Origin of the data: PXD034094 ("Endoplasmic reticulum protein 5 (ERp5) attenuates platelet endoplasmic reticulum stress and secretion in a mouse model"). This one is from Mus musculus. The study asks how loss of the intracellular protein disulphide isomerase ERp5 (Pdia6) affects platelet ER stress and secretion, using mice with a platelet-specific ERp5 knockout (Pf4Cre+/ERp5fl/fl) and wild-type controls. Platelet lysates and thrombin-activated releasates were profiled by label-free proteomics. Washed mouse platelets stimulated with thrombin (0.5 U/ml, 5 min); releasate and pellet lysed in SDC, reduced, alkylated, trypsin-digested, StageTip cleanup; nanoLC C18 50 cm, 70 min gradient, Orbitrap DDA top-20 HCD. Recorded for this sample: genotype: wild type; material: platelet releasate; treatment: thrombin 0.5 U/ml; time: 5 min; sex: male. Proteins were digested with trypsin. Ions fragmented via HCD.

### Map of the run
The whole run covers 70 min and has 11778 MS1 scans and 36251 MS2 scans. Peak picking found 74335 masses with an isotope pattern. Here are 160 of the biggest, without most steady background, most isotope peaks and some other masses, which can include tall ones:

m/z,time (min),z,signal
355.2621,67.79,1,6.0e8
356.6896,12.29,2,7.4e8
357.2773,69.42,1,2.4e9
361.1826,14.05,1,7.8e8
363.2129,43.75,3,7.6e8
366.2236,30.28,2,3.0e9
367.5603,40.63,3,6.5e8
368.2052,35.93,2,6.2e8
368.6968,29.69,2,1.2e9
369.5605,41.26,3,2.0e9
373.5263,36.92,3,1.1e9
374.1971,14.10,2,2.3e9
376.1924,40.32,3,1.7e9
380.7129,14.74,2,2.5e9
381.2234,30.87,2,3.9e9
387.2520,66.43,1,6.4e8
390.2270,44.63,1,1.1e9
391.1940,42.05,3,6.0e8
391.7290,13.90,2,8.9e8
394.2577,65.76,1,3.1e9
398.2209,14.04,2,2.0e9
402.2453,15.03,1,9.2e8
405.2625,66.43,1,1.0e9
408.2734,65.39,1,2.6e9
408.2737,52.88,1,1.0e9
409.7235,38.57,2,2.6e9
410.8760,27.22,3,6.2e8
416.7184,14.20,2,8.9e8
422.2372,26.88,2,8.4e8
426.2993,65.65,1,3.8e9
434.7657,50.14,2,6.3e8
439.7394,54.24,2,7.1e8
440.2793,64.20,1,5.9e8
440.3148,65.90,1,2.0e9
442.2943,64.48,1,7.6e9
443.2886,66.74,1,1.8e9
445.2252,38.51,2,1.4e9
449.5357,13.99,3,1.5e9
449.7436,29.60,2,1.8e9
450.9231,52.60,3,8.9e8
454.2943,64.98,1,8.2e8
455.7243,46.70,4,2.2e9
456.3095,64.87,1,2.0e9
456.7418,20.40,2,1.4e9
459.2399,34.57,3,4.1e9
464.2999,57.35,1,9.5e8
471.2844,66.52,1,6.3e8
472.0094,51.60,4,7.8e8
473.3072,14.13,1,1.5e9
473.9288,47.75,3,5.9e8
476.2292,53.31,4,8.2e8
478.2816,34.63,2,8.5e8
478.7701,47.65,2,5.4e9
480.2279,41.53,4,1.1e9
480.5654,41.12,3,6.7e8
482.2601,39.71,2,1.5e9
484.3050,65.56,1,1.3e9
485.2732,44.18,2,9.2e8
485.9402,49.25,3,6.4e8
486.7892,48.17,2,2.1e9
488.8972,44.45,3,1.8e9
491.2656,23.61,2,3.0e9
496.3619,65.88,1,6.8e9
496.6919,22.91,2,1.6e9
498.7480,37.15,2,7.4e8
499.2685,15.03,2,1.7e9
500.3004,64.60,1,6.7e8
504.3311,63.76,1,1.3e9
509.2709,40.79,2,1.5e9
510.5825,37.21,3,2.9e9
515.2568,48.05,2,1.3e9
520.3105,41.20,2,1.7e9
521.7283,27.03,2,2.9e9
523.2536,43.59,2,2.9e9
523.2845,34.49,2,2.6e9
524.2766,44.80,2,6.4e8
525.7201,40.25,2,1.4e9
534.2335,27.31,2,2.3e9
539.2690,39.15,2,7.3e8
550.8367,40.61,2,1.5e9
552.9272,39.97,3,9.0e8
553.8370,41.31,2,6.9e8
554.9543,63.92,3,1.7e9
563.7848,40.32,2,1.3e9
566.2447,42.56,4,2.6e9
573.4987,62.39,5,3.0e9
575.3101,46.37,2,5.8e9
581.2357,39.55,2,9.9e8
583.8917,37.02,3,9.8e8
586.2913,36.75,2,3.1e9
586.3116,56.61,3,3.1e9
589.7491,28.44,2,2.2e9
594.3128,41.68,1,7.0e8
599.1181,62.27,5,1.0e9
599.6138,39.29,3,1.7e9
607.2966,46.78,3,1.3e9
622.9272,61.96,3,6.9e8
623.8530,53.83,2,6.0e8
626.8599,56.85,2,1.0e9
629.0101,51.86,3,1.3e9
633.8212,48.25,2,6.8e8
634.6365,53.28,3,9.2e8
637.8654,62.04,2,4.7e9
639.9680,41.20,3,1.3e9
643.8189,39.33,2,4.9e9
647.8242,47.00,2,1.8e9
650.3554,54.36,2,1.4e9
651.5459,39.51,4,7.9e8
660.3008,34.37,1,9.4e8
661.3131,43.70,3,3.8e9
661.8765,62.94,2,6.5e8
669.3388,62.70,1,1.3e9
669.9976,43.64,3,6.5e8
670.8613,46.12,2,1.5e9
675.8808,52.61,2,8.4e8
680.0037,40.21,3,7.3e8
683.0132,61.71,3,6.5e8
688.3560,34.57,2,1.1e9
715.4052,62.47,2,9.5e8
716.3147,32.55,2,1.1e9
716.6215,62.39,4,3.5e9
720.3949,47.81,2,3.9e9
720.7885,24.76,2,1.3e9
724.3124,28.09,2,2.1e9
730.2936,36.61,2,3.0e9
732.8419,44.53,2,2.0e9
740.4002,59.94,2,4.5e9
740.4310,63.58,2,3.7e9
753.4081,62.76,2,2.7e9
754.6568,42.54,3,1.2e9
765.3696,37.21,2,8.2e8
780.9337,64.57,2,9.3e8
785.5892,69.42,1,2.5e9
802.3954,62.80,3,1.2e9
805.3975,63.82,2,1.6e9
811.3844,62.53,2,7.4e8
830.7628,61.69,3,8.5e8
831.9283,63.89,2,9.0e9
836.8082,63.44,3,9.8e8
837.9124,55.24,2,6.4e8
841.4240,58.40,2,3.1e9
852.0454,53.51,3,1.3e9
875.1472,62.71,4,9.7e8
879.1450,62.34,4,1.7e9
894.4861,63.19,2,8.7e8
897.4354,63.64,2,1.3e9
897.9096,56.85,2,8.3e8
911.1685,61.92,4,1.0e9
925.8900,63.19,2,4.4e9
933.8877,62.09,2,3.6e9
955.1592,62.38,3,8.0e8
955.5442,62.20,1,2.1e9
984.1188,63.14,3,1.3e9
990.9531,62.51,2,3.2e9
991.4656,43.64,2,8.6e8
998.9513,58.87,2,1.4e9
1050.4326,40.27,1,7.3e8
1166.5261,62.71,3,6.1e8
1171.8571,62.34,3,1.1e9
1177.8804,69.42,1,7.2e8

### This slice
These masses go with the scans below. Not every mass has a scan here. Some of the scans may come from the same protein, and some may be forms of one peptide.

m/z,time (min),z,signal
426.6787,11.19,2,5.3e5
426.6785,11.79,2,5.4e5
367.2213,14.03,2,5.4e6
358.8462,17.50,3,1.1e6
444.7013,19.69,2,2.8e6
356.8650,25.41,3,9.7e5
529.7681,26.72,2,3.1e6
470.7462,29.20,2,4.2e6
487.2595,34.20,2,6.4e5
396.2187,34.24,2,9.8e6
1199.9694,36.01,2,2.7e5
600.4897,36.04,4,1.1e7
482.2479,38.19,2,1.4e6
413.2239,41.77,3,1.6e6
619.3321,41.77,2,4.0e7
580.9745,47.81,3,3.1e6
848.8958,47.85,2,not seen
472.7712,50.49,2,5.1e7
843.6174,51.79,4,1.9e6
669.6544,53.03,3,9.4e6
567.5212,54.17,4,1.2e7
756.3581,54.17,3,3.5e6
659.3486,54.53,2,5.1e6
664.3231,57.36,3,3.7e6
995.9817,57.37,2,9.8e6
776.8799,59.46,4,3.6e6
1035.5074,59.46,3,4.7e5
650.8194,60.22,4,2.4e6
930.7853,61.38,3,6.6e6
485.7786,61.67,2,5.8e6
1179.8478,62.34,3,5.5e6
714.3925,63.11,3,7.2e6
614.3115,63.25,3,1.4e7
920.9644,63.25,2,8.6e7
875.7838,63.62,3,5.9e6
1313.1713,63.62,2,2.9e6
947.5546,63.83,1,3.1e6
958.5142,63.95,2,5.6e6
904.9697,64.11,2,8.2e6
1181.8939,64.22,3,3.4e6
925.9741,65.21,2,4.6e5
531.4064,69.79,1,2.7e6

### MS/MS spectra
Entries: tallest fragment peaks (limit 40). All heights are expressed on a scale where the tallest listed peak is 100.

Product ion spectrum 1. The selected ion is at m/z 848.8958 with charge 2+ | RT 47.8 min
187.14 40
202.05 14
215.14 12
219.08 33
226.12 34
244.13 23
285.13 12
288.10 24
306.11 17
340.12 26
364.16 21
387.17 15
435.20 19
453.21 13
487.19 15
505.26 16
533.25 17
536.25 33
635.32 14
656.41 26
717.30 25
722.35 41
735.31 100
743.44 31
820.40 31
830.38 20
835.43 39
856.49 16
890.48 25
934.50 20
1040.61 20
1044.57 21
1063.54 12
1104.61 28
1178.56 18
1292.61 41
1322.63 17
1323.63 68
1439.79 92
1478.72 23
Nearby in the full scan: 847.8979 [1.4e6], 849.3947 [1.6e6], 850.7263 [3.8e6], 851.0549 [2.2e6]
Candidate: AM(ox)SVNDEVLSVTAC(cam)GK - 0.99
From: Murinoglobulin-1 (Mug1, P28665)
Annotation:
y3 +C(cam)GK	364.16
y4 +A	435.20
y5 +T	536.25
y6 +V	635.32
y7 +S	722.35
y8 +L	835.43
y9 +V	934.50
y10 +E	1063.54
y11 +D	1178.56
y12 +N	1292.61
y14 +SV	1478.72
b2 +AM(ox)	219.08
b3 +S	306.11
b3-18	288.10
b4-18	387.17

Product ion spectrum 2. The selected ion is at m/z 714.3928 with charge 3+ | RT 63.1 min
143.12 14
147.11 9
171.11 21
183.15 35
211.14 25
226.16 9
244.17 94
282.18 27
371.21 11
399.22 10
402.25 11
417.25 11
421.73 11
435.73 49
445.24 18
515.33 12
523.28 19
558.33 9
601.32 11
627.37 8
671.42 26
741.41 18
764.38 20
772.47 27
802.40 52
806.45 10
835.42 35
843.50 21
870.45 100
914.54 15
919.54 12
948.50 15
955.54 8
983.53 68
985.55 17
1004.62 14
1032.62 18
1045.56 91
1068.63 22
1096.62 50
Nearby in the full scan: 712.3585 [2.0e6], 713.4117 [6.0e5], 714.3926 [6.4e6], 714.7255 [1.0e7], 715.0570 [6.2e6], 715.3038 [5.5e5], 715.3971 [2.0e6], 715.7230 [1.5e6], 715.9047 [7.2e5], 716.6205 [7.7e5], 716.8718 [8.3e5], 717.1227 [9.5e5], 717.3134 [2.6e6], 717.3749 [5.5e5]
Candidate: M(ox)LRPLNELLPLAYIEDPK - 0.99
From: Murinoglobulin-1 (Mug1, P28665)
Annotation:
y1 +K	147.11
y2 +P	244.17
y5 +IED	601.32
y6 +Y	764.38
y7 +A	835.42
y8 +L	948.50
y9 +P	1045.56
y9^2	523.28
b5	627.37
b6 +N	741.41
b6^2	371.21
b7 +E	870.45
b7^2	435.73
b8 +L	983.53
b9 +L	1096.62
y2-18	226.16
b7-64	806.45
b8-64	919.54
b9-64	1032.62
a8	955.54
a9	1068.63
PL-28 internal	183.15
PL internal	211.14
PLA internal	282.18
PLAY internal	445.24
PLAYI internal	558.33
Probable second peptide in the scan: AVLDVAETGTEAAAATGVIGGIR [z=3] - b2 171.11, b4 399.22, y4 402.25, y5 515.33, y7 671.42, y8 772.47, y9 843.50, y10 914.54

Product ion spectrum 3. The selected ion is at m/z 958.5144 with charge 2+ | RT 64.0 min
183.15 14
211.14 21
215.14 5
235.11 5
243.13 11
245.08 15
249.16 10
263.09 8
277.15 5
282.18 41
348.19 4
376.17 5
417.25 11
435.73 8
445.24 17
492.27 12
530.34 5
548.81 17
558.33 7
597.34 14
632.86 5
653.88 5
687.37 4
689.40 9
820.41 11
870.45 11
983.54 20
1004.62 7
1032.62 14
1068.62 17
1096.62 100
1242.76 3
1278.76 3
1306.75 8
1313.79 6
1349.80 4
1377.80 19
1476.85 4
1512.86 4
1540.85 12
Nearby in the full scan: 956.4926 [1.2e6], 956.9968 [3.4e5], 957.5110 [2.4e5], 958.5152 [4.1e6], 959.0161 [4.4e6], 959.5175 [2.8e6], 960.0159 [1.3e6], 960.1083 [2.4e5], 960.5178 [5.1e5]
Compared with scan 2, the neutral mass is about 225.14 Da lighter. Recurring here: that scan's b7, b8 and b9. Moved by the same mass: that scan's y5 to 376.17 (y3 here), y9 to 820.41 (y7 here).
Candidate: M(ox)LRPLNELLPLAYIED - 0.95; or MLRP(ox)LNELLPLAYIED - 0.05
The fragments leave the site open.
From: Murinoglobulin-1 (Mug1, P28665)
Annotation, taking the likeliest candidate:
y2 +ED	263.09
y3 +I	376.17
y7	820.41
b7	870.45
b8 +L	983.54
b8^2	492.27
b9 +L	1096.62
b9^2	548.81
b10^2 +P	597.34
b11 +L	1306.75
b11^2	653.88
b12 +A	1377.80
b12^2	689.40
b13 +Y	1540.85
y2-18	245.08
b9-64	1032.62
b11-64	1242.76
b12-64	1313.79
b13-64	1476.85
a9	1068.62
a11	1278.76
a12	1349.80
a13	1512.86
PL-28 internal	183.15
PL internal	211.14
EL-28 internal	215.14
AY internal	235.11
EL internal	243.13
YI-28 internal	249.16
YI internal	277.15
PLA internal	282.18
LAY internal	348.19
PLAY internal	445.24
PLAYI internal	558.33
PLAYIE internal	687.37

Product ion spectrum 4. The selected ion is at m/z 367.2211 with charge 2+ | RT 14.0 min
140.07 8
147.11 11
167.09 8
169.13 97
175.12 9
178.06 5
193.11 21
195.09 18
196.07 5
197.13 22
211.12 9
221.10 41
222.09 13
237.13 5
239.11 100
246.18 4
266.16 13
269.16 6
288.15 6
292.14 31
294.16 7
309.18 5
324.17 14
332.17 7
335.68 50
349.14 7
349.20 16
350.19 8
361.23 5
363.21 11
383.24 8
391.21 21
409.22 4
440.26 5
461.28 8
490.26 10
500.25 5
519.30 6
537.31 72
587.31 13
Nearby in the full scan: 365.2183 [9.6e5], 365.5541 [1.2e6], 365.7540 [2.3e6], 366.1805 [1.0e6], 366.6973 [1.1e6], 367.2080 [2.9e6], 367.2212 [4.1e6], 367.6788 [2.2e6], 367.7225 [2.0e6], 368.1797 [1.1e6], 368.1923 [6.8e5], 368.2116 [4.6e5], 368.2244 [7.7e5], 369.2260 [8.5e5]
Candidate: PVPGHVK - 0.98
From: Murinoglobulin-1 (Mug1, P28665)
Annotation:
y1 +K	147.11
y2 +V	246.18
y3 +H	383.24
y4 +G	440.26
y5 +P	537.31
y5^2	269.16
b2 +PV	197.13
a2	169.13
PGH internal	292.14
GHV internal	294.16
VPGH internal	391.21

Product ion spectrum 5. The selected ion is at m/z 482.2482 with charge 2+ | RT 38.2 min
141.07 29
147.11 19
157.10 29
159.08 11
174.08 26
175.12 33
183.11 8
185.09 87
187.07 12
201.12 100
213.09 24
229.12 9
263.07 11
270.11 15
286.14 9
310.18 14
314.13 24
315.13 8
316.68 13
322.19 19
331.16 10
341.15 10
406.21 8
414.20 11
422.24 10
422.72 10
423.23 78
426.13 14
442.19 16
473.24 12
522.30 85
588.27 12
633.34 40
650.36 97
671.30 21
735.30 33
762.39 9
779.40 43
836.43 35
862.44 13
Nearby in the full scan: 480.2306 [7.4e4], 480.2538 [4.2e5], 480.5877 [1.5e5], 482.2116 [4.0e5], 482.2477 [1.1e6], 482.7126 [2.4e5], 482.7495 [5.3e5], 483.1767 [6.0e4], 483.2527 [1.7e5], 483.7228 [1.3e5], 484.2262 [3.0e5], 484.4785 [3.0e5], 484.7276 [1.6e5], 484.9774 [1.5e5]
Candidate: (+26)-TGEQVTFR - 0.85; or something unlisted - 0.15
From: Complement factor H (Cfh, P06909)
Annotation:
y1 +R	175.12
y2 +F	322.19
y3 +T	423.23
y4 +V	522.30
y5 +Q	650.36
y6 +E	779.40
y7 +G	836.43
b2 +(+26)-TG	185.09
b3 +E	314.13
b4 +Q	442.19
y3-17	406.21
y5-17	633.34
y5-18^2	316.68
a2	157.10
a3	286.14
prec-18^2	473.24
GE-28 internal	159.08
VT-18 internal	183.11
GE internal	187.07
VT internal	201.12
GEQ internal	315.13

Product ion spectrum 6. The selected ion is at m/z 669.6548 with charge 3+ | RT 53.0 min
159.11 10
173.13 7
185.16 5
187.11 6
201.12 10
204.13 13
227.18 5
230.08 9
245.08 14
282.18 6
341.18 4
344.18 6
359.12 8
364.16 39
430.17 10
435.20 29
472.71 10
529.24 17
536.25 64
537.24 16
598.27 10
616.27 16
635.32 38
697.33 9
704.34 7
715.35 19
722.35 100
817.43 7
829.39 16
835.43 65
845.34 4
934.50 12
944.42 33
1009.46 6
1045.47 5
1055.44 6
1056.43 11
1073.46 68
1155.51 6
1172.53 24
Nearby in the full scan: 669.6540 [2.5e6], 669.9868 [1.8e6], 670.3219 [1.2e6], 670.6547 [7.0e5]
Relative to scan 1, this peptide measures about 310.17 Da heavier. Recurring here: scan 1's y3, y4, y5, y6, y7, y8 and y9. Moved by the same mass: that scan's b2 to 529.24 (b5 here), b3 to 616.27 (b6 here).
Candidate: VPNAM(ox)SVNDEVLSVTAC(cam)GK - 0.90; or PVNAM(ox)SVNDEVLSVTAC(cam)GK - 0.05
Two adjacent residues could be the other way round.
From: Murinoglobulin-1 (Mug1, P28665)
Annotation, taking the likeliest candidate:
y2 +GK	204.13
y3 +C(cam)	364.16
y4 +A	435.20
y5 +T	536.25
y6 +V	635.32
y7 +S	722.35
y8 +L	835.43
y9 +V	934.50
b5	529.24
b6 +S	616.27
b7 +V	715.35
b8 +N	829.39
b9 +D	944.42
b10 +E	1073.46
b11 +V	1172.53
y2-17	187.11
y7-18	704.34
y8-18	817.43
b6-18	598.27
b7-18	697.33
b10-64	1009.46
b10-18	1055.44
b10-17	1056.43
b11-17	1155.51
LS-28 internal	173.13
LS internal	201.12
ND internal	230.08
DE internal	245.08
NDE internal	359.12
PNAM(ox) internal	430.17

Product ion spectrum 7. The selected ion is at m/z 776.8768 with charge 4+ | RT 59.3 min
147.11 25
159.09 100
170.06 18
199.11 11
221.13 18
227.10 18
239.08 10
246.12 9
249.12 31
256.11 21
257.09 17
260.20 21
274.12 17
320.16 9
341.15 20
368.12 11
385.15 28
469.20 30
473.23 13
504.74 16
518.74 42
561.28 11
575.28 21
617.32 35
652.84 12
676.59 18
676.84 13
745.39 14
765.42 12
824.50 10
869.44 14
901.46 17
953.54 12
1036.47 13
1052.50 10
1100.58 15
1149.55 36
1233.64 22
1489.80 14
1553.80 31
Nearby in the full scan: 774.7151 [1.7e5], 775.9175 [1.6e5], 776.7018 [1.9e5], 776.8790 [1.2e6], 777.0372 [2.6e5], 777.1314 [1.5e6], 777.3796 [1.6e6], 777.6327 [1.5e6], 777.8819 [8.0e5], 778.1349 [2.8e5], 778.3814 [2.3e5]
Candidate: WSEPPTC(cam)LHAC(cam)VIPENIM(ox)ESHNIILK - 0.90
From: Complement factor H (Cfh, P06909)
Annotation:
y1 +K	147.11
y2 +L	260.20
y7	824.50
y8 +E	953.54
y9 +M(ox)	1100.58
y13	1553.80
y23^3	901.46
b2 +WS	274.12
y13-64	1489.80
b2-18	256.11
b3-18	385.15
a2	246.12
PEN internal	341.15
W immonium	159.09

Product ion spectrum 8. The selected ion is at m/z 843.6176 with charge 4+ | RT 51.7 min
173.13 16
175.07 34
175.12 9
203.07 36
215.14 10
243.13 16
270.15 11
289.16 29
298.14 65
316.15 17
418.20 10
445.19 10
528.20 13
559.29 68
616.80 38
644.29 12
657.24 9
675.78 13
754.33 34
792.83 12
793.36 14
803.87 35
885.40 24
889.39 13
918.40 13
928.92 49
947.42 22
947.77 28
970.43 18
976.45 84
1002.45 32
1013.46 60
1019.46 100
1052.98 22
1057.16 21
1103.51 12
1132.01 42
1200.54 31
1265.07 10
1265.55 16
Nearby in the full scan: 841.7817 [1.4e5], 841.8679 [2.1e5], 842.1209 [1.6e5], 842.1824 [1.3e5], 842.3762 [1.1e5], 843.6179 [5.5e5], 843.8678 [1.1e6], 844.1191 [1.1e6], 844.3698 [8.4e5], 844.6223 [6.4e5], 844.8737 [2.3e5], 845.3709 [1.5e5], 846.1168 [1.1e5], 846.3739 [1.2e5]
Candidate: DSIESSSHEHGTTFSYVC(cam)DDGFRIPEENR - 0.99
From: Complement factor H (Cfh, P06909)
Annotation:
y1 +R	175.12
y2 +N	289.16
y3 +E	418.20
y5 +PE	644.29
y9^2	559.29
y10^2 +D	616.80
y12^2 +C(cam)D	754.33
y13^2 +V	803.87
y14^2 +Y	885.40
y15^2 +S	928.92
y16^2 +F	1002.45
y17^2 +T	1052.98
y18^2 +T	1103.51
y19^2 +G	1132.01
y20^2 +H	1200.54
y21^2 +E	1265.07
y22^3 +H	889.39
y23^3 +S	918.40
y24^3 +S	947.42
b2 +DS	203.07
b3 +I	316.15
b4 +E	445.19
b3-18	298.14
b13-18^2	675.78
b15-18^2	792.83
a2	175.07
IE-28 internal	215.14
IE internal	243.13

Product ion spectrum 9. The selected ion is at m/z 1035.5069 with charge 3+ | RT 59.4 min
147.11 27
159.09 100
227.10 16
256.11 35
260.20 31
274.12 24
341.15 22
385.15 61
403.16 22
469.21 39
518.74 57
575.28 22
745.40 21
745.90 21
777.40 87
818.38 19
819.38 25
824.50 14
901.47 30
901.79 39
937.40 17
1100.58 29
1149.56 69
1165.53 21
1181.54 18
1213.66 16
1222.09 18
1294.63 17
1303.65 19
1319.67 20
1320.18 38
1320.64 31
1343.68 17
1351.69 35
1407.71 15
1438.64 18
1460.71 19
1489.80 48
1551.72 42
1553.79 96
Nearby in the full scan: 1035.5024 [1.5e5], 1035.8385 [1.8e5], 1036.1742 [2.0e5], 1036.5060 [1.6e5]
The same neutral mass as scan 7, in a different charge state and at about the same time. The peaks in common include that scan's b2, y1, y2, y7, y9 and y13.
Candidate: WSEPPTC(cam)LHAC(cam)VIPENIM(ox)ESHNIILK - 0.90
From: Complement factor H (Cfh, P06909)
Annotation:
y1 +K	147.11
y2 +L	260.20
y7	824.50
y9 +M(ox)E	1100.58
y10 +I	1213.66
y13 +PEN	1553.79
y13^2	777.40
y23^2	1351.69
b2 +WS	274.12
b3 +E	403.16
b12	1438.64
b13 +I	1551.72
y13-64	1489.80
y22-17^2	1294.63
y24-17^2	1407.71
b2-18	256.11
b3-18	385.15
EP internal	227.10
PEN internal	341.15
W immonium	159.09

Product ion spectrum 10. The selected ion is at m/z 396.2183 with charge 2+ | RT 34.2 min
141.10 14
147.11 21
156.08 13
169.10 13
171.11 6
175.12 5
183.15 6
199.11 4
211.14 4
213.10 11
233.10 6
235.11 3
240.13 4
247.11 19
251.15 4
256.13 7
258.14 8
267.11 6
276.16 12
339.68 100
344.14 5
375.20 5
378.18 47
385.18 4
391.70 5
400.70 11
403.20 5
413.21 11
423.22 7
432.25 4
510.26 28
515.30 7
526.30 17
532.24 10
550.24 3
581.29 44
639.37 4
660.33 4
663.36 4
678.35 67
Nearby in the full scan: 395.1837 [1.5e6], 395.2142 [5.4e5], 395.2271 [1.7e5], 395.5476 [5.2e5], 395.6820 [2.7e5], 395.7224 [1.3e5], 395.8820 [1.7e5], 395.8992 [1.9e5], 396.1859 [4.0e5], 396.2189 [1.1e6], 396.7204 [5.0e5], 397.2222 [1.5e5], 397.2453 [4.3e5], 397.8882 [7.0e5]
Candidate: IPASFEK - 0.99
From: Apolipoprotein D (Apod, P51910)
Annotation:
y1 +K	147.11
y2 +E	276.16
y3 +F	423.22
y4 +S	510.26
y5 +A	581.29
y6 +P	678.35
y6^2	339.68
b2 +IP	211.14
y2-18	258.14
a2	183.15
PA-28 internal	141.10
PA internal	169.10
SF internal	235.11
PAS internal	256.13
PASF internal	403.20
PASFE internal	532.24

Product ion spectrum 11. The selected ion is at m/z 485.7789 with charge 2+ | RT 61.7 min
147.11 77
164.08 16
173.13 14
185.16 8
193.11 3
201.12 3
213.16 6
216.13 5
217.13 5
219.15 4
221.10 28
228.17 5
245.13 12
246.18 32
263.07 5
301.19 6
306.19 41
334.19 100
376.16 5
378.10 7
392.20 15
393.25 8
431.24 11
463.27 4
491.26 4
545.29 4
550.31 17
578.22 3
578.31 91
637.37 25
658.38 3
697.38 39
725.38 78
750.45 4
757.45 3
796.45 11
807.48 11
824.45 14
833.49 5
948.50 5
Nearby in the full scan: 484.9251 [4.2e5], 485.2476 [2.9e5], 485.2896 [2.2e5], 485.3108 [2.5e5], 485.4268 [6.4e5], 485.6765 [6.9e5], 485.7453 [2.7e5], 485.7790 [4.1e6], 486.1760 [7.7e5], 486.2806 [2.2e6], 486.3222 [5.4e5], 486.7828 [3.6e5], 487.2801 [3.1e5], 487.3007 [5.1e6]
Candidate: (+26)-HGIPFFVK - 0.85; or something unlisted - 0.15
From: Murinoglobulin-1 (Mug1, P28665) (or a close relative)
Annotation:
y1 +K	147.11
y2 +V	246.18
y3 +F	393.25
y5 +PF	637.37
y6 +I	750.45
y7 +G	807.48
b1 +(+26)-H	164.08
b2 +G	221.10
b3 +I	334.19
b4 +P	431.24
b5 +F	578.31
b6 +F	725.38
b7 +V	824.45
y2-18	228.17
a2	193.11
a3	306.19
a5	550.31
a6	697.38
a7	796.45
PF-28 internal	217.13
PF internal	245.13
PFF internal	392.20
PFFV internal	491.26

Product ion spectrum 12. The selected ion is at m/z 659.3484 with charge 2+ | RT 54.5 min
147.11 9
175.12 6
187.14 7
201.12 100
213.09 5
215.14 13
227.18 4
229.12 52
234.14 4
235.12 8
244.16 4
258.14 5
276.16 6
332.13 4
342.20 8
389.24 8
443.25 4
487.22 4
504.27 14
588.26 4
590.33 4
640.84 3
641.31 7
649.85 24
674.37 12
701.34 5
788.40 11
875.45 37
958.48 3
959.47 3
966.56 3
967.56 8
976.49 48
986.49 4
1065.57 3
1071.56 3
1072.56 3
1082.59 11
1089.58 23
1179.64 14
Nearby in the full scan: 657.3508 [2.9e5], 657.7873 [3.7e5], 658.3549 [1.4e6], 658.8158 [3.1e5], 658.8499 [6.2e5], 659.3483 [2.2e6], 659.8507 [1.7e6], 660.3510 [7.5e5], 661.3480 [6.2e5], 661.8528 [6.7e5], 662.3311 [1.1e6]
Candidate: DILTSNGIDIEK - 0.99
From: Apolipoprotein D (Apod, P51910)
Annotation:
y1 +K	147.11
y2 +E	276.16
y3 +I	389.24
y4 +D	504.27
y6 +GI	674.37
y8 +SN	875.45
y9 +T	976.49
y10 +L	1089.58
b2 +DI	229.12
b3 +L	342.20
b4 +T	443.25
b7 +SNG	701.34
y2-18	258.14
y9-18	958.48
y9-17	959.47
y10-18	1071.56
a2	201.12
LT-28 internal	187.14
LT internal	215.14
IL internal	227.18
y10-18 M+1	1072.56

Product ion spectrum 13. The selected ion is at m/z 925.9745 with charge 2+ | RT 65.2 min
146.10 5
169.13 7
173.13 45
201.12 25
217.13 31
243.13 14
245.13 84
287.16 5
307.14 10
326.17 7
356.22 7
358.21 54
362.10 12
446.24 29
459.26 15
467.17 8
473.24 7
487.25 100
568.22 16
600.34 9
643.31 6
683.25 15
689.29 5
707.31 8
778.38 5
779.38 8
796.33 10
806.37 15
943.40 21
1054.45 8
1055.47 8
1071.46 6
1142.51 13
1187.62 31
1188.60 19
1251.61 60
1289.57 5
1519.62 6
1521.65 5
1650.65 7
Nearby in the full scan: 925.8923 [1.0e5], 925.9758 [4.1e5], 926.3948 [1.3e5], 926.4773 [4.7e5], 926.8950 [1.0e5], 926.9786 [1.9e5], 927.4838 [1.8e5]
Candidate: (+26)-FALEIPVEFSM(ox)VPMAK - 0.40; or something unlisted - 0.60
From: Murinoglobulin-1 (Mug1, P28665), if the peptide is right
Annotation:
y4	446.24
y7 +SM(ox)V	779.38
y11	1251.61
b2 +(+26)-FA	245.13
b3 +L	358.21
b4 +E	487.25
b5 +I	600.34
y2-17	201.12
y11-64	1187.62
a1	146.10
a2	217.13
a4	459.26
LE internal	243.13
PVE internal	326.17
LEI internal	356.22
PVEF internal	473.24
PVEFSM(ox) internal	707.31

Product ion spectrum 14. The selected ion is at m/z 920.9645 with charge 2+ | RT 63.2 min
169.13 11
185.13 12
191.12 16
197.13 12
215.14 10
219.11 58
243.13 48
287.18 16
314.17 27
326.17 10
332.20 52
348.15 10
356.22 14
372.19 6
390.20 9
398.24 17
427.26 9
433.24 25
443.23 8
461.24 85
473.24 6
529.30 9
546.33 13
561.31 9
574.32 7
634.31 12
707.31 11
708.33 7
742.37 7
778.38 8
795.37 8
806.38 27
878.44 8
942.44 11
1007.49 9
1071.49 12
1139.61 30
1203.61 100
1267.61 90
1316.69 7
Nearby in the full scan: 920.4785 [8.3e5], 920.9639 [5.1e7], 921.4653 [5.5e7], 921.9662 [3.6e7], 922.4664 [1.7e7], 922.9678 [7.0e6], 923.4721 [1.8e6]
Candidate: FALEIPVEFSM(ox)VPM(ox)AK - 0.99
From: Murinoglobulin-1 (Mug1, P28665)
Annotation:
y5	561.31
y7 +SM(ox)	795.37
y8 +F	942.44
y9 +E	1071.49
y11 +PV	1267.61
y11^2	634.31
b2 +FA	219.11
b3 +L	332.20
b4 +E	461.24
b5 +I	574.32
y3-17	348.15
y4-64	398.24
y8-64	878.44
y9-64	1007.49
y11-64	1203.61
y12-64	1316.69
b4-18	443.23
a2	191.12
a4	433.24
a5	546.33
PV-28 internal	169.13
AL internal	185.13
PV internal	197.13
LE-28 internal	215.14
LE internal	243.13
ALE internal	314.17
PVE internal	326.17
LEI internal	356.22
ALEI internal	427.26
PVEF internal	473.24
PVEFSM(ox) internal	707.31

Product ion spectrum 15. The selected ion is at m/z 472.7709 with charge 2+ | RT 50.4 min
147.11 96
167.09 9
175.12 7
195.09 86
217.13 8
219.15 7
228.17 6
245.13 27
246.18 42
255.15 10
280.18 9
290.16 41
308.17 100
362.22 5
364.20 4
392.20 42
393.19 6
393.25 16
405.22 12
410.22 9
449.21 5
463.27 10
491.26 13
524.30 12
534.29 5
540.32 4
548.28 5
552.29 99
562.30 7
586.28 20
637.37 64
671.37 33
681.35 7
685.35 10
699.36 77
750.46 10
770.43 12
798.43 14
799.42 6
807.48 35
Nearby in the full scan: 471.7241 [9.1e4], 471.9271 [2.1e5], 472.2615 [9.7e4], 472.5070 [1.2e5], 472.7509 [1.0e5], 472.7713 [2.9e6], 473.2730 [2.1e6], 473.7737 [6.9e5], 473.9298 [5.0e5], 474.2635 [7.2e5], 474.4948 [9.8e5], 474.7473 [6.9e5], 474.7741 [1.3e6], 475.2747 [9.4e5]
Relative to scan 11, this peptide measures about 26.02 Da lighter. Shared peaks include scan 11's y1, y2, y3, y5, y6 and y7. Shifted by that mass: scan 11's b2 to 195.09, b3 to 308.17, b4 to 405.22, b5 to 552.29, b6 to 699.36.
Candidate: HGIPFFVK - 0.99
From: Murinoglobulin-1 (Mug1, P28665) (or a close relative)
Annotation:
y1 +K	147.11
y2 +V	246.18
y3 +F	393.25
y4 +F	540.32
y5 +P	637.37
y6 +I	750.46
y7 +G	807.48
b2 +HG	195.09
b3 +I	308.17
b4 +P	405.22
b5 +F	552.29
b6 +F	699.36
b7 +V	798.43
y2-18	228.17
b3-18	290.16
b5-18	534.29
b6-18	681.35
a2	167.09
a3	280.18
a5	524.30
a6	671.37
a7	770.43
PF-28 internal	217.13
PF internal	245.13
PFF internal	392.20
PFFV internal	491.26

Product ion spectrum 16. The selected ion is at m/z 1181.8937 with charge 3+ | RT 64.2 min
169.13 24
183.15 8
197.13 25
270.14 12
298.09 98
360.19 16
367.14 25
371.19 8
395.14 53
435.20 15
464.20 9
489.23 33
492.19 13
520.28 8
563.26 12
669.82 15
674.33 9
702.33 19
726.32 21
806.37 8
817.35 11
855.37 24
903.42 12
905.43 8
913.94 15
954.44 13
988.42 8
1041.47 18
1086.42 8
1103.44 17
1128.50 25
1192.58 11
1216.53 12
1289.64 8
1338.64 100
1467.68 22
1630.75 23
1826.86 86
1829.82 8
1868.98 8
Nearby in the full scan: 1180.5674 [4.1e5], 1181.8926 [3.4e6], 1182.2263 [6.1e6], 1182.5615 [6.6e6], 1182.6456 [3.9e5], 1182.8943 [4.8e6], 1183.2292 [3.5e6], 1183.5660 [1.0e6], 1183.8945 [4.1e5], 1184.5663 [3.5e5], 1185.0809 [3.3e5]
Candidate: C(pyrocam)GPPPPIDNGDITSLSLPVYEPLSSVEYQC(cam)QK - 0.70; or something unlisted - 0.30
From: Complement factor H (Cfh, P06909), if the peptide is right
Annotation:
y3 +C(cam)QK	435.20
y4 +Q	563.26
y5 +Y	726.32
y6 +E	855.37
y7 +V	954.44
y8 +S	1041.47
y9 +S	1128.50
y11 +PL	1338.64
y11^2	669.82
y12 +E	1467.68
y13 +Y	1630.75
y15 +PV	1826.86
y15^2	913.94
b3 +C(pyrocam)GP	298.09
b4 +P	395.14
b5 +P	492.19
b7 +PI	702.33
b8 +D	817.35
b10 +NG	988.42
b11 +D	1103.44
b12 +I	1216.53
b11-17	1086.42
a4	367.14
a5	464.20
a7	674.33
PV-28 internal	169.13
PV internal	197.13
PVY internal	360.19
PVYE internal	489.23
PPPID internal	520.28

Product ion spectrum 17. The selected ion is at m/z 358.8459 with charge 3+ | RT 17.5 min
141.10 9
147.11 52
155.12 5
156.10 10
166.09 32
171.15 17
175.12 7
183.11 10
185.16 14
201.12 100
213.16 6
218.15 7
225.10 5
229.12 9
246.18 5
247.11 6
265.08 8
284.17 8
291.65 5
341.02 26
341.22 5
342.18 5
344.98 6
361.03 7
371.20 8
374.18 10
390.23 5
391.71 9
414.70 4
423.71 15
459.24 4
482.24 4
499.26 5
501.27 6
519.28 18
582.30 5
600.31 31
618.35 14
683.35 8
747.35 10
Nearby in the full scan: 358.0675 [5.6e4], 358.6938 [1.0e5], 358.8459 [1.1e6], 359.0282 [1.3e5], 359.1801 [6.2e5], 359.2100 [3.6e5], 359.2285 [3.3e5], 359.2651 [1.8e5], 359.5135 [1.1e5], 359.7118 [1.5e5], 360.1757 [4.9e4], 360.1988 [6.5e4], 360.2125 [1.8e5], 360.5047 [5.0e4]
Candidate: DIVM(ox)TQSHK - 0.99
From: Immunoglobulin kappa chain variable 6-17 (Igkv6-17, P01633)
Annotation:
y1 +K	147.11
y2 +H	284.17
y3 +S	371.20
y4 +Q	499.26
y5 +T	600.31
y6 +M(ox)	747.35
y6^2	374.18
y7^2 +V	423.71
b2 +DI	229.12
y4-17	482.24
y5-18	582.30
y5-18^2	291.65
y6-64	683.35
y6-64^2	342.18
y7-64^2	391.71
y7-18^2	414.70
a2	201.12
IV-28 internal	185.16
IV internal	213.16
SH internal	225.10
VM(ox) internal	247.11

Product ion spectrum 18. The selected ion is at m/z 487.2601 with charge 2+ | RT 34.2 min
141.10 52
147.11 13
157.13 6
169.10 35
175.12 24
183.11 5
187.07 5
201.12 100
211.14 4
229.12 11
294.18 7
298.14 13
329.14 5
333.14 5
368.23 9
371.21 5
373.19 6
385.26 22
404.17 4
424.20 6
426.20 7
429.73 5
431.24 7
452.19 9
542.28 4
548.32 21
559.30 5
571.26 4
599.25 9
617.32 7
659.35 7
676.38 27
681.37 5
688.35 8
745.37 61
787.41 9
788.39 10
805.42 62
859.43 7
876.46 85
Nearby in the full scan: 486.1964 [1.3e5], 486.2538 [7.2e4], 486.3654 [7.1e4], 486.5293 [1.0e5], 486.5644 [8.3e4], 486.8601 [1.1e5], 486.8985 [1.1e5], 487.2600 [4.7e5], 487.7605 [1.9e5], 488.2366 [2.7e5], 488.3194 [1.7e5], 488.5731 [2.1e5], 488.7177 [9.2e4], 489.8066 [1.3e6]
Candidate: PAEQYPLR - 0.99
From: Insulin-like growth factor-binding protein 3 (Igfbp3, P47878)
Annotation:
y1 +R	175.12
y3 +PL	385.26
y4 +Y	548.32
y5 +Q	676.38
y6 +E	805.42
y7 +A	876.46
b2 +PA	169.10
b3 +E	298.14
b4 +Q	426.20
y3-17	368.23
y5-17	659.35
y6-18	787.41
y6-17	788.39
y7-17	859.43
y7-18^2	429.73
a2	141.10
PL internal	211.14
AEQ internal	329.14

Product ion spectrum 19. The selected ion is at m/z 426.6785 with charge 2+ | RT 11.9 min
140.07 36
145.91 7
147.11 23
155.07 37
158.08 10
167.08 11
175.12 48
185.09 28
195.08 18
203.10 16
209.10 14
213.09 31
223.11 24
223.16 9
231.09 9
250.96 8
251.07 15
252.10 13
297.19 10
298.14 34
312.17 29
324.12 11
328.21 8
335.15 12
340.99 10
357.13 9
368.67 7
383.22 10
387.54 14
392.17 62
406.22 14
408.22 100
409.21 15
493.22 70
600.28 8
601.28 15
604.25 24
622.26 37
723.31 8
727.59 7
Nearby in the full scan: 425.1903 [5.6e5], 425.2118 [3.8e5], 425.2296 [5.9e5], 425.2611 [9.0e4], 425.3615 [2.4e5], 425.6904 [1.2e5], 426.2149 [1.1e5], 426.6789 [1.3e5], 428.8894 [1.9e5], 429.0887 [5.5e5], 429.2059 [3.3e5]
Candidate: ETETGC(cam)R - 0.99
From: Murinoglobulin-1 (Mug1, P28665)
Annotation:
y1 +R	175.12
y2 +C(cam)	335.15
y3 +G	392.17
y4 +T	493.22
y5 +E	622.26
y6 +T	723.31
b2 +ET	231.09
y5-18	604.25
b2-18	213.09
a2	203.10

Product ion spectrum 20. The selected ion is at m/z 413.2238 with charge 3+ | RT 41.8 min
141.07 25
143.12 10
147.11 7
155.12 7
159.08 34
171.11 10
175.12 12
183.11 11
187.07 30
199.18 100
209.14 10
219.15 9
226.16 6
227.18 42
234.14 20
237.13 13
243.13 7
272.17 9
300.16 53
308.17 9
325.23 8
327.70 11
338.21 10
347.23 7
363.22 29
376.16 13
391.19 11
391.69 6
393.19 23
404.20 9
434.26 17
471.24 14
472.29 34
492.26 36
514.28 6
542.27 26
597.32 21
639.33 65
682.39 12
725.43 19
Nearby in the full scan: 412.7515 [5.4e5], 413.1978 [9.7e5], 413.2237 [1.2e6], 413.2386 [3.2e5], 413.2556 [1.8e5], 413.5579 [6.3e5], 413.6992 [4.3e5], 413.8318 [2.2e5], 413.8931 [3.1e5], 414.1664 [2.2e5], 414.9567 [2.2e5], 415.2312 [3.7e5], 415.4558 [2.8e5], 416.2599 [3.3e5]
Candidate: HVAYAVYSLSK - 0.99
From: Murinoglobulin-1 (Mug1, P28665) (or a close relative)
Annotation:
y1 +K	147.11
y2 +S	234.14
y3 +L	347.23
y4 +S	434.26
y5 +Y	597.32
b2 +HV	237.13
b3 +A	308.17
b4 +Y	471.24
b5 +A	542.27
a2	209.14
a5	514.28

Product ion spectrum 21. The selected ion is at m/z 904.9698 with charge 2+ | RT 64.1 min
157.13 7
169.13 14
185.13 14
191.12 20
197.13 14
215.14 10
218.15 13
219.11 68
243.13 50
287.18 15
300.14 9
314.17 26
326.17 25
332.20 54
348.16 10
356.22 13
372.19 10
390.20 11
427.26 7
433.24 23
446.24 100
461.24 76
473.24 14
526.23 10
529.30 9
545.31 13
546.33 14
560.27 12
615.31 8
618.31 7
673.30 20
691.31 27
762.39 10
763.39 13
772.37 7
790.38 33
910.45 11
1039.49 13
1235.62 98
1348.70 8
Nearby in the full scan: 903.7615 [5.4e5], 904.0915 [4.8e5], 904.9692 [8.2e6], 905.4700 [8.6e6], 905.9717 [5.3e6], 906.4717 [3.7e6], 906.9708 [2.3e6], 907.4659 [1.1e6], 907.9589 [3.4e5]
Relative to scan 14, the neutral mass is about 31.99 Da lighter. Recurring here: that scan's b2, b3 and b4. Moved by the same mass, divided by the ion's charge: that scan's y7 to 763.39, y8 to 910.45, y9 to 1039.49, y11 to 1235.62, y11^2 to 618.31.
Candidate: FALEIPVEFSMVPMAK - 0.99
From: Murinoglobulin-1 (Mug1, P28665)
Annotation:
y2 +AK	218.15
y4 +PM	446.24
y5 +V	545.31
y7 +SM	763.39
y8 +F	910.45
y9 +E	1039.49
y11 +PV	1235.62
y11^2	618.31
y12 +I	1348.70
b2 +FA	219.11
b3 +L	332.20
b4 +E	461.24
a2	191.12
a4	433.24
AL-28 internal	157.13
PV-28 internal	169.13
AL internal	185.13
PV internal	197.13
LE-28 internal	215.14
LE internal	243.13
PMA internal	300.14
ALE internal	314.17
PVE internal	326.17
LEI internal	356.22
ALEI internal	427.26
PVEF internal	473.24
PVEFS internal	560.27
PVEFSM internal	691.31

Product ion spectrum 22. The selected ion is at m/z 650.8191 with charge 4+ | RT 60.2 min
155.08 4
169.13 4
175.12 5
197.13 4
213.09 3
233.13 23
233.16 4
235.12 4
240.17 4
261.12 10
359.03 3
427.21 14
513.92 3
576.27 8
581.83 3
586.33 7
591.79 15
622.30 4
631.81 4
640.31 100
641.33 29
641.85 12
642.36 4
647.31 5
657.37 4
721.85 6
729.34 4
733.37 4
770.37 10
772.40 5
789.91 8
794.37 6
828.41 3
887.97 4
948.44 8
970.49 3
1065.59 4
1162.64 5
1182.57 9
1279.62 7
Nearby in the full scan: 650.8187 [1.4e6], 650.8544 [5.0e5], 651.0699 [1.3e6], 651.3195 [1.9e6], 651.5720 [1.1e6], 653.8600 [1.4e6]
Candidate: unidentified

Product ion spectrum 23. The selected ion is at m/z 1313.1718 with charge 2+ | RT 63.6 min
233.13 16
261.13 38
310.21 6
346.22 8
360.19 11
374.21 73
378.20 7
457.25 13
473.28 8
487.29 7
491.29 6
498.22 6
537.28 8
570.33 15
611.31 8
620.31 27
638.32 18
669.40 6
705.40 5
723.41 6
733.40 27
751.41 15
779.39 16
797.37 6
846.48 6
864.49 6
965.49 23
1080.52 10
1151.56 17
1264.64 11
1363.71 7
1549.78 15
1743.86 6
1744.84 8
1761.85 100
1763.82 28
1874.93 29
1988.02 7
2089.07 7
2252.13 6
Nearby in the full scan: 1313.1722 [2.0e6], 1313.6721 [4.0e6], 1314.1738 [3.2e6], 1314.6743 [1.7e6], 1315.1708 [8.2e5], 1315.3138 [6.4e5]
Candidate: M(ox)LIYTILPDGEVIADSVNFEIEK - 0.99
From: Murinoglobulin-1 (Mug1, P28665) (or a close relative)
Annotation:
y6	779.39
y8 +SV	965.49
y9 +D	1080.52
y10 +A	1151.56
y11 +I	1264.64
y12 +V	1363.71
y14 +GE	1549.78
y16 +PD	1761.85
y17 +L	1874.93
y18 +I	1988.02
y19 +T	2089.07
y20 +Y	2252.13
b2 +M(ox)L	261.13
b3 +I	374.21
b4 +Y	537.28
b5 +T	638.32
b6 +I	751.41
b7 +L	864.49
y16-17	1744.84
b3-64	310.21
b4-64	473.28
b5-18	620.31
b6-18	733.40
b7-18	846.48
a2	233.13
a3	346.22
a6	723.41
IYT-18 internal	360.19
IYT internal	378.20
LIYT internal	491.29
PDGEV internal	498.22
PDGEVI internal	611.31

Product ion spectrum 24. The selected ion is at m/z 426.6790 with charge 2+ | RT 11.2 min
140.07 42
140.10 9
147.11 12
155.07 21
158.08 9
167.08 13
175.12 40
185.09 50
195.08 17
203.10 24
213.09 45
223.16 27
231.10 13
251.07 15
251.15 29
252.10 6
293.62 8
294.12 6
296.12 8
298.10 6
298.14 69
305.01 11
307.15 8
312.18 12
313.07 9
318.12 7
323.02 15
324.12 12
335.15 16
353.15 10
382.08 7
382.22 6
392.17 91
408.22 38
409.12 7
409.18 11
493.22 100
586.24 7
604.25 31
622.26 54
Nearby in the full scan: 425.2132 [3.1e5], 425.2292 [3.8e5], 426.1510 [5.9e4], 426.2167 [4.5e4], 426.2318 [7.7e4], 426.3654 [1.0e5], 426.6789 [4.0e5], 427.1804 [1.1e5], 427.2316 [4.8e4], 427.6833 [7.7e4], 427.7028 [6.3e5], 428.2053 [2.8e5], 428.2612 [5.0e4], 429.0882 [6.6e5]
Same precursor as scan 19. Shared peaks include that scan's b2, y1, y2, y3, y4 and y5.
Candidate: ETETGC(cam)R - 0.98
From: Murinoglobulin-1 (Mug1, P28665)
Annotation:
y1 +R	175.12
y2 +C(cam)	335.15
y3 +G	392.17
y4 +T	493.22
y5 +E	622.26
b2 +ET	231.10
y2-17	318.12
y5-18	604.25
y6-18^2	353.15
b2-18	213.09
a2	203.10

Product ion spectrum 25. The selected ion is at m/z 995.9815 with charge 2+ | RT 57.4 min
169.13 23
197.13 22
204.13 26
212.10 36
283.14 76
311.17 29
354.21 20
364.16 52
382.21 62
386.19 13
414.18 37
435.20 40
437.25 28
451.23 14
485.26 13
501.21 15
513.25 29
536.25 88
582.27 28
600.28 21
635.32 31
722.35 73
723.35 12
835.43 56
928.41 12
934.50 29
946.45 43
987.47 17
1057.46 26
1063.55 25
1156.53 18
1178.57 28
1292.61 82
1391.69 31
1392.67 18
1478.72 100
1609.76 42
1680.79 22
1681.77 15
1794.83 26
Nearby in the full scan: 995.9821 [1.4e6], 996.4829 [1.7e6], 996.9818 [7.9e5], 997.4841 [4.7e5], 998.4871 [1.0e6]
Relative to scan 6, this peptide measures about 15.99 Da lighter. The peaks in common include scan 6's y2, y3, y4, y5, y6, y7, y8 and y9. Shifted by that mass: scan 6's b5 to 513.25, b6 to 600.28, b9 to 928.41, b10 to 1057.46, b11 to 1156.53.
Candidate: VPNAMSVNDEVLSVTAC(cam)GK - 0.99
From: Murinoglobulin-1 (Mug1, P28665)
Annotation:
y2 +GK	204.13
y3 +C(cam)	364.16
y4 +A	435.20
y5 +T	536.25
y6 +V	635.32
y7 +S	722.35
y8 +L	835.43
y9 +V	934.50
y10 +E	1063.55
y11 +D	1178.57
y12 +N	1292.61
y13 +V	1391.69
y14 +S	1478.72
y15 +M	1609.76
y16 +A	1680.79
y17 +N	1794.83
y18^2 +P	946.45
b2 +VP	197.13
b3 +N	311.17
b4 +A	382.21
b5 +M	513.25
b6 +S	600.28
b9 +VND	928.41
b10 +E	1057.46
b11 +V	1156.53
b6-18	582.27
a2	169.13
a4	354.21
a5	485.26
prec-17^2	987.47
PN internal	212.10
PNA internal	283.14
PNAM internal	414.18
PNAMS internal	501.21

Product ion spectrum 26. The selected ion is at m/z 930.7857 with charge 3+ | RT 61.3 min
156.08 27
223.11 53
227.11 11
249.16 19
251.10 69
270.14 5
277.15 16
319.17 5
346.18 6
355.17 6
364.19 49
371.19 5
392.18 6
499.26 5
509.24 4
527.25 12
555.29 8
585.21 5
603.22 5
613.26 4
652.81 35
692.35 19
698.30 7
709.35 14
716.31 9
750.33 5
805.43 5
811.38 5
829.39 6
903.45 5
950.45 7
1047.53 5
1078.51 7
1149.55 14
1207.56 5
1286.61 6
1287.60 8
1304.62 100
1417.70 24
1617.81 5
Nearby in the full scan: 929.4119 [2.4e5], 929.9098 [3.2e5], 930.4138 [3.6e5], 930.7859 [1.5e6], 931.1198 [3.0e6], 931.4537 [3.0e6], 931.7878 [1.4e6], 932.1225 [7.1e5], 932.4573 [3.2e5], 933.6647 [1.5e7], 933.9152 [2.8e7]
Candidate: SYIYLDTETSSILPC(cam)NQIHTVQAH - 0.99
From: Murinoglobulin-1 (Mug1, P28665)
Annotation:
y1 +H	156.08
y2 +A	227.11
y3 +Q	355.17
y5 +TV	555.29
y6 +H	692.35
y7 +I	805.43
y9 +NQ	1047.53
y10 +C(cam)	1207.56
y11 +P	1304.62
y11^2	652.81
y12 +L	1417.70
y12^2	709.35
y14 +SI	1617.81
y16^2 +TS	903.45
b2 +SY	251.10
b3 +I	364.19
b4 +Y	527.25
y11-18	1286.61
y11-17	1287.60
b3-18	346.18
b4-18	509.24
a2	223.11
a4	499.26
YI-28 internal	249.16
YI internal	277.15
YLD internal	392.18
PC(cam)NQIH internal	750.33

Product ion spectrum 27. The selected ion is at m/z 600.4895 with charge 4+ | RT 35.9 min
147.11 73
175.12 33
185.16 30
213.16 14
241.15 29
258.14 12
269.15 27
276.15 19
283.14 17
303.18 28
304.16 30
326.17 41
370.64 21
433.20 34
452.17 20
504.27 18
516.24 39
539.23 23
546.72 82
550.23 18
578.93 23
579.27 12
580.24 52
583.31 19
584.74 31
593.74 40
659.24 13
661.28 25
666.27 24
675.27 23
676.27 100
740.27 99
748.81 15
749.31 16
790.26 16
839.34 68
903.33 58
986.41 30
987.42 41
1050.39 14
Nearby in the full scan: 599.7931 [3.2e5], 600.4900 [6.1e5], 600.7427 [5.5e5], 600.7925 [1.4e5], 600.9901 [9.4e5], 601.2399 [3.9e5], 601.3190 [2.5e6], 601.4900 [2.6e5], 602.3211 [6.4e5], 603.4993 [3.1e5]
Candidate: VNHKEEDSC(cam)SYFYC(cam)M(ox)EER - 0.99
From: Murinoglobulin-1 (Mug1, P28665)
Annotation:
y1 +R	175.12
y2 +E	304.16
y3 +E	433.20
y4 +M(ox)	580.24
y5 +C(cam)	740.27
y5^2	370.64
y6 +Y	903.33
y6^2	452.17
y7 +F	1050.39
b9^2	550.23
b10^2 +S	593.74
b11^2 +Y	675.27
b12^2 +F	748.81
y4-64	516.24
y5-64	676.27
y6-64	839.34
b10-18^2	584.74
b11-18^2	666.27
b12^2 M+1	749.31

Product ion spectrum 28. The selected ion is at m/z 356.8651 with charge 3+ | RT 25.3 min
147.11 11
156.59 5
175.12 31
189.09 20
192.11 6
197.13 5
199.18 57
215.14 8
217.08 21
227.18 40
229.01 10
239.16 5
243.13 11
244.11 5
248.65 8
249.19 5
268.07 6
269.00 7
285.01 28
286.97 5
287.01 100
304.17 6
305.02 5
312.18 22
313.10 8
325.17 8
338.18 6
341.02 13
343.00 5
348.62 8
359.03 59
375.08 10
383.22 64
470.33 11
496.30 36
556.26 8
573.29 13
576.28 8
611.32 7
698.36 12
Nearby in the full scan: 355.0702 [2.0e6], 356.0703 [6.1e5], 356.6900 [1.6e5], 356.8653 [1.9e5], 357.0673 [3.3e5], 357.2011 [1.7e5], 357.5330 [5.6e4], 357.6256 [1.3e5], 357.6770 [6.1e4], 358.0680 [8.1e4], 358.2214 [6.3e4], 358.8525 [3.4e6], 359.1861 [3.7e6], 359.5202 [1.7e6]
Candidate: KELSDIAHR - 0.99
From: Fructose-bisphosphate aldolase A (Aldoa, P05064)
Annotation:
y1 +R	175.12
y2 +H	312.18
y2^2	156.59
y3 +A	383.22
y3^2	192.11
y4 +I	496.30
y4^2	248.65
y5 +D	611.32
y6 +S	698.36
b5	573.29
b5-17	556.26

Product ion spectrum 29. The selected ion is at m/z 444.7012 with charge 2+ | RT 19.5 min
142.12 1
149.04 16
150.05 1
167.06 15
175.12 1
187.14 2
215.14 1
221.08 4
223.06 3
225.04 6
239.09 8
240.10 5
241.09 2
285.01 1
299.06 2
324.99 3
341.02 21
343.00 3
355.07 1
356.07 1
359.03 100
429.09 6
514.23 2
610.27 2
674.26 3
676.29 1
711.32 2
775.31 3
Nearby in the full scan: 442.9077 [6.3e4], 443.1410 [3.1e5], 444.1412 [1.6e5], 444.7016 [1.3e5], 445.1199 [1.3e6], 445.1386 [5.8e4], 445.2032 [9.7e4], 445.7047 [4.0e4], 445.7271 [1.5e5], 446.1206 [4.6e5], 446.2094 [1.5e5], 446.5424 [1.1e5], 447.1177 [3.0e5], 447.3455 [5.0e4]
Candidate: ITC(cam)YM(ox)GK - 0.90
From: Complement factor H (Cfh, P06909)
Annotation:
y4	514.23
y5 +C(cam)	674.26
y6 +T	775.31
b2 +IT	215.14
y5-64	610.27
y6-64	711.32
a2	187.14

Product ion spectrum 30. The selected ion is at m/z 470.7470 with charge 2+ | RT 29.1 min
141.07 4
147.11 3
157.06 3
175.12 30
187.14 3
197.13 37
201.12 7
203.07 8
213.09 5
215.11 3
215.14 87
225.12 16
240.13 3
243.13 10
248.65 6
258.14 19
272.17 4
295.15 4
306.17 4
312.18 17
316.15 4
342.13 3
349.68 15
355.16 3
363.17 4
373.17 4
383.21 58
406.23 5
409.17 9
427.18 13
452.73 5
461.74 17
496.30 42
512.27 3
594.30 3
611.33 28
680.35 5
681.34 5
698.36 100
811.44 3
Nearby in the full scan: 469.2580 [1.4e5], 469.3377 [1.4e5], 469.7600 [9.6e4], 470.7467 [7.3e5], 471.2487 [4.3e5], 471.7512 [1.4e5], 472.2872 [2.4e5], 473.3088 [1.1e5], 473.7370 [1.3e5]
Relative to scan 28, this peptide measures about 128.09 Da lighter. Shared peaks include that scan's y1, y3, y4, y4^2, y5 and y6.
Candidate: ELSDIAHR - 0.99
From: Fructose-bisphosphate aldolase A (Aldoa, P05064)
Annotation:
y1 +R	175.12
y3 +AH	383.21
y4 +I	496.30
y4^2	248.65
y5 +D	611.33
y5^2	306.17
y6 +S	698.36
y6^2	349.68
y7 +L	811.44
y7^2	406.23
b2 +EL	243.13
y2-17	295.15
y5-17	594.30
y6-18	680.35
y6-17	681.34
b2-18	225.12
b4-18	427.18
a2	215.14
prec-18^2	461.74
LS internal	201.12
SD internal	203.07
LSD internal	316.15

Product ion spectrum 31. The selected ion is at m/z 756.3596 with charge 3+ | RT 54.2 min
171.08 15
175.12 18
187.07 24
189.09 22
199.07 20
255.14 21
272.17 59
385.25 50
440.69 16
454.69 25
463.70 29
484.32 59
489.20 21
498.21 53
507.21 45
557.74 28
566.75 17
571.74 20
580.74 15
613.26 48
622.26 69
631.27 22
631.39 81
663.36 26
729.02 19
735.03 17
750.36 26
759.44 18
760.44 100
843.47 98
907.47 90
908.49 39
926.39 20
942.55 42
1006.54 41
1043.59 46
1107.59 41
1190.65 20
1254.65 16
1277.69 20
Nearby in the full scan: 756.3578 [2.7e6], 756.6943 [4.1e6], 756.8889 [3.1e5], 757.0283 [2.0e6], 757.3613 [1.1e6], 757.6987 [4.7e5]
Candidate: ESGEKEEHSFTVM(ox)EFVLPR - 0.99
From: Murinoglobulin-1 (Mug1, P28665)
Annotation:
y1 +R	175.12
y2 +P	272.17
y3 +L	385.25
y4 +V	484.32
y5 +F	631.39
y6 +E	760.44
y7 +M(ox)	907.47
y8 +V	1006.54
y9 +T	1107.59
y10 +F	1254.65
b8	926.39
b8^2	463.70
b9^2 +S	507.21
b10^2 +F	580.74
b11^2 +T	631.27
y2-17	255.14
y7-64	843.47
y9-64	1043.59
y10-64	1190.65
y11-64	1277.69
b2-18	199.07
b8-18^2	454.69
b9-18^2	498.21
b10-18^2	571.74
b11-18^2	622.26
a2	189.09
prec-64^3	735.03
prec-18^3	750.36
GE internal	187.07

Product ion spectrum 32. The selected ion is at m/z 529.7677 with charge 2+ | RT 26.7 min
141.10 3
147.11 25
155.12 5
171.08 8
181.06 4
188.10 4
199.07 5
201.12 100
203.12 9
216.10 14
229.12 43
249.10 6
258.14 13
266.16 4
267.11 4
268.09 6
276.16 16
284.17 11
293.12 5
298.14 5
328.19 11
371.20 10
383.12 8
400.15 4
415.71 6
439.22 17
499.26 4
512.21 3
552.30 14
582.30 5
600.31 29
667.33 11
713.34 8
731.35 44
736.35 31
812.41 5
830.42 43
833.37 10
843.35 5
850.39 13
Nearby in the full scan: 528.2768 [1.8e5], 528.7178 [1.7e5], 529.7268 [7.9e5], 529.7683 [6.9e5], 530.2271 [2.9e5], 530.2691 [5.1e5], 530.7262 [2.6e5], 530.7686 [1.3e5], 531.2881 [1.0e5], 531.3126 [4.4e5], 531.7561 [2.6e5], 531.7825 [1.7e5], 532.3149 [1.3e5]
Compared with scan 17, this peptide measures about 16.00 Da lighter. Recurring here: scan 17's b2, y1, y2, y3, y4 and y5. Moved by the same mass, divided by the ion's charge: scan 17's y6 to 731.35, y7^2 to 415.71.
Candidate: DIVMTQSHK - 0.99
From: Immunoglobulin kappa chain variable 6-17 (Igkv6-17, P01633)
Annotation:
y1 +K	147.11
y2 +H	284.17
y3 +S	371.20
y4 +Q	499.26
y5 +T	600.31
y6 +M	731.35
y7 +V	830.42
y7^2	415.71
b2 +DI	229.12
b3 +V	328.19
y2-18	266.16
y5-18	582.30
y6-18	713.34
y7-18	812.41
a2	201.12
QS-28 internal	188.10
QS internal	216.10

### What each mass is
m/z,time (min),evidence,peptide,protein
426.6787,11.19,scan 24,ETETGC(cam)R,Mug1
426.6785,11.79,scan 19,ETETGC(cam)R,Mug1
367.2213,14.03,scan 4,PVPGHVK,Mug1
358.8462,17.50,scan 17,DIVM(ox)TQSHK,Igkv6-17
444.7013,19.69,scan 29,ITC(cam)YM(ox)GK,Cfh
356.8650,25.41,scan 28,KELSDIAHR,Aldoa
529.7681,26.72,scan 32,DIVMTQSHK,Igkv6-17
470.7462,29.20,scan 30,ELSDIAHR,Aldoa
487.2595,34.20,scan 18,PAEQYPLR,Igfbp3
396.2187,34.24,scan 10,IPASFEK,Apod
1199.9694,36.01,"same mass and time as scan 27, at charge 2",VNHKEEDSC(cam)SYFYC(cam)M(ox)EER,Mug1
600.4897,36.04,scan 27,VNHKEEDSC(cam)SYFYC(cam)M(ox)EER,Mug1
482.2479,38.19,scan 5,(+26)-TGEQVTFR,Cfh
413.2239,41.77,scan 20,HVAYAVYSLSK,Mug1 (or a close relative)
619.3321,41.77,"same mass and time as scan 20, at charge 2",HVAYAVYSLSK,Mug1 (or a close relative)
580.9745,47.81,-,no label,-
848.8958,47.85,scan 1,AM(ox)SVNDEVLSVTAC(cam)GK,Mug1
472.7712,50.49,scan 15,HGIPFFVK,Mug1 (or a close relative)
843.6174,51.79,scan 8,DSIESSSHEHGTTFSYVC(cam)DDGFRIPEENR,Cfh
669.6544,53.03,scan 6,VPNAM(ox)SVNDEVLSVTAC(cam)GK,Mug1
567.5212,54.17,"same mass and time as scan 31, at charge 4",ESGEKEEHSFTVM(ox)EFVLPR,Mug1
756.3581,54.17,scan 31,ESGEKEEHSFTVM(ox)EFVLPR,Mug1
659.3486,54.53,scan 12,DILTSNGIDIEK,Apod
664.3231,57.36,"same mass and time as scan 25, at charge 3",VPNAMSVNDEVLSVTAC(cam)GK,Mug1
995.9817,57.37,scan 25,VPNAMSVNDEVLSVTAC(cam)GK,Mug1
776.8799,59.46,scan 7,WSEPPTC(cam)LHAC(cam)VIPENIM(ox)ESHNIILK,Cfh
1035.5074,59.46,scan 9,WSEPPTC(cam)LHAC(cam)VIPENIM(ox)ESHNIILK,Cfh
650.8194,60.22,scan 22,no label,-
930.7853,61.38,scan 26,SYIYLDTETSSILPC(cam)NQIHTVQAH,Mug1
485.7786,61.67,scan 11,(+26)-HGIPFFVK,Mug1 (or a close relative)
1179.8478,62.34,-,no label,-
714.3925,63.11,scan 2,M(ox)LRPLNELLPLAYIEDPK,Mug1
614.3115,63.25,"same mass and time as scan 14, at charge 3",FALEIPVEFSM(ox)VPM(ox)AK,Mug1
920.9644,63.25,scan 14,FALEIPVEFSM(ox)VPM(ox)AK,Mug1
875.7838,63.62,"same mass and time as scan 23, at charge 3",M(ox)LIYTILPDGEVIADSVNFEIEK,Mug1 (or a close relative)
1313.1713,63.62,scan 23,M(ox)LIYTILPDGEVIADSVNFEIEK,Mug1 (or a close relative)
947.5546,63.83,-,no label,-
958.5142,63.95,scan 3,M(ox)LRPLNELLPLAYIED (site uncertain),Mug1
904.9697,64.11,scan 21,FALEIPVEFSMVPMAK,Mug1
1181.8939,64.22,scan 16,C(pyrocam)GPPPPIDNGDITSLSLPVYEPLSSVEYQC(cam)QK (uncertain),"Cfh, if the peptide is right"
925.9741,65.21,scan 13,(+26)-FALEIPVEFSM(ox)VPMAK (only a guess),"Mug1, if the peptide is right"
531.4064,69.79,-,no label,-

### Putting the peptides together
- Scans 1, 2, 3, 4, 6, 11, 14, 15, 19, 20, 21, 23, 24, 25, 26, 27 and 31: 13 peptides of Murinoglobulin-1 (Mug1, P28665). These scans cover residues 154-171, 210-228, 235-253, 259-265, 271-277, 351-358, 413-430, 436-470 and 516-554 of its 1476 residues. 3 of the peptides could also come from a close relative. Scan 13 may belong here too.
- Scans 5, 7, 8, 9 and 29: 4 peptides of Complement factor H (Cfh, P06909). These scans cover residues 889-924, 1015-1022 and 1162-1187 of its 1234 residues. Scan 16 may belong here too.
- Scans 10 and 12: 2 peptides of Apolipoprotein D (Apod, P51910). These scans cover residues 52-58 and 165-176 of its 189 residues.
- Scans 28 and 30: 2 peptides of Fructose-bisphosphate aldolase A (Aldoa, P05064). These scans cover residues 14-22 of its 364 residues.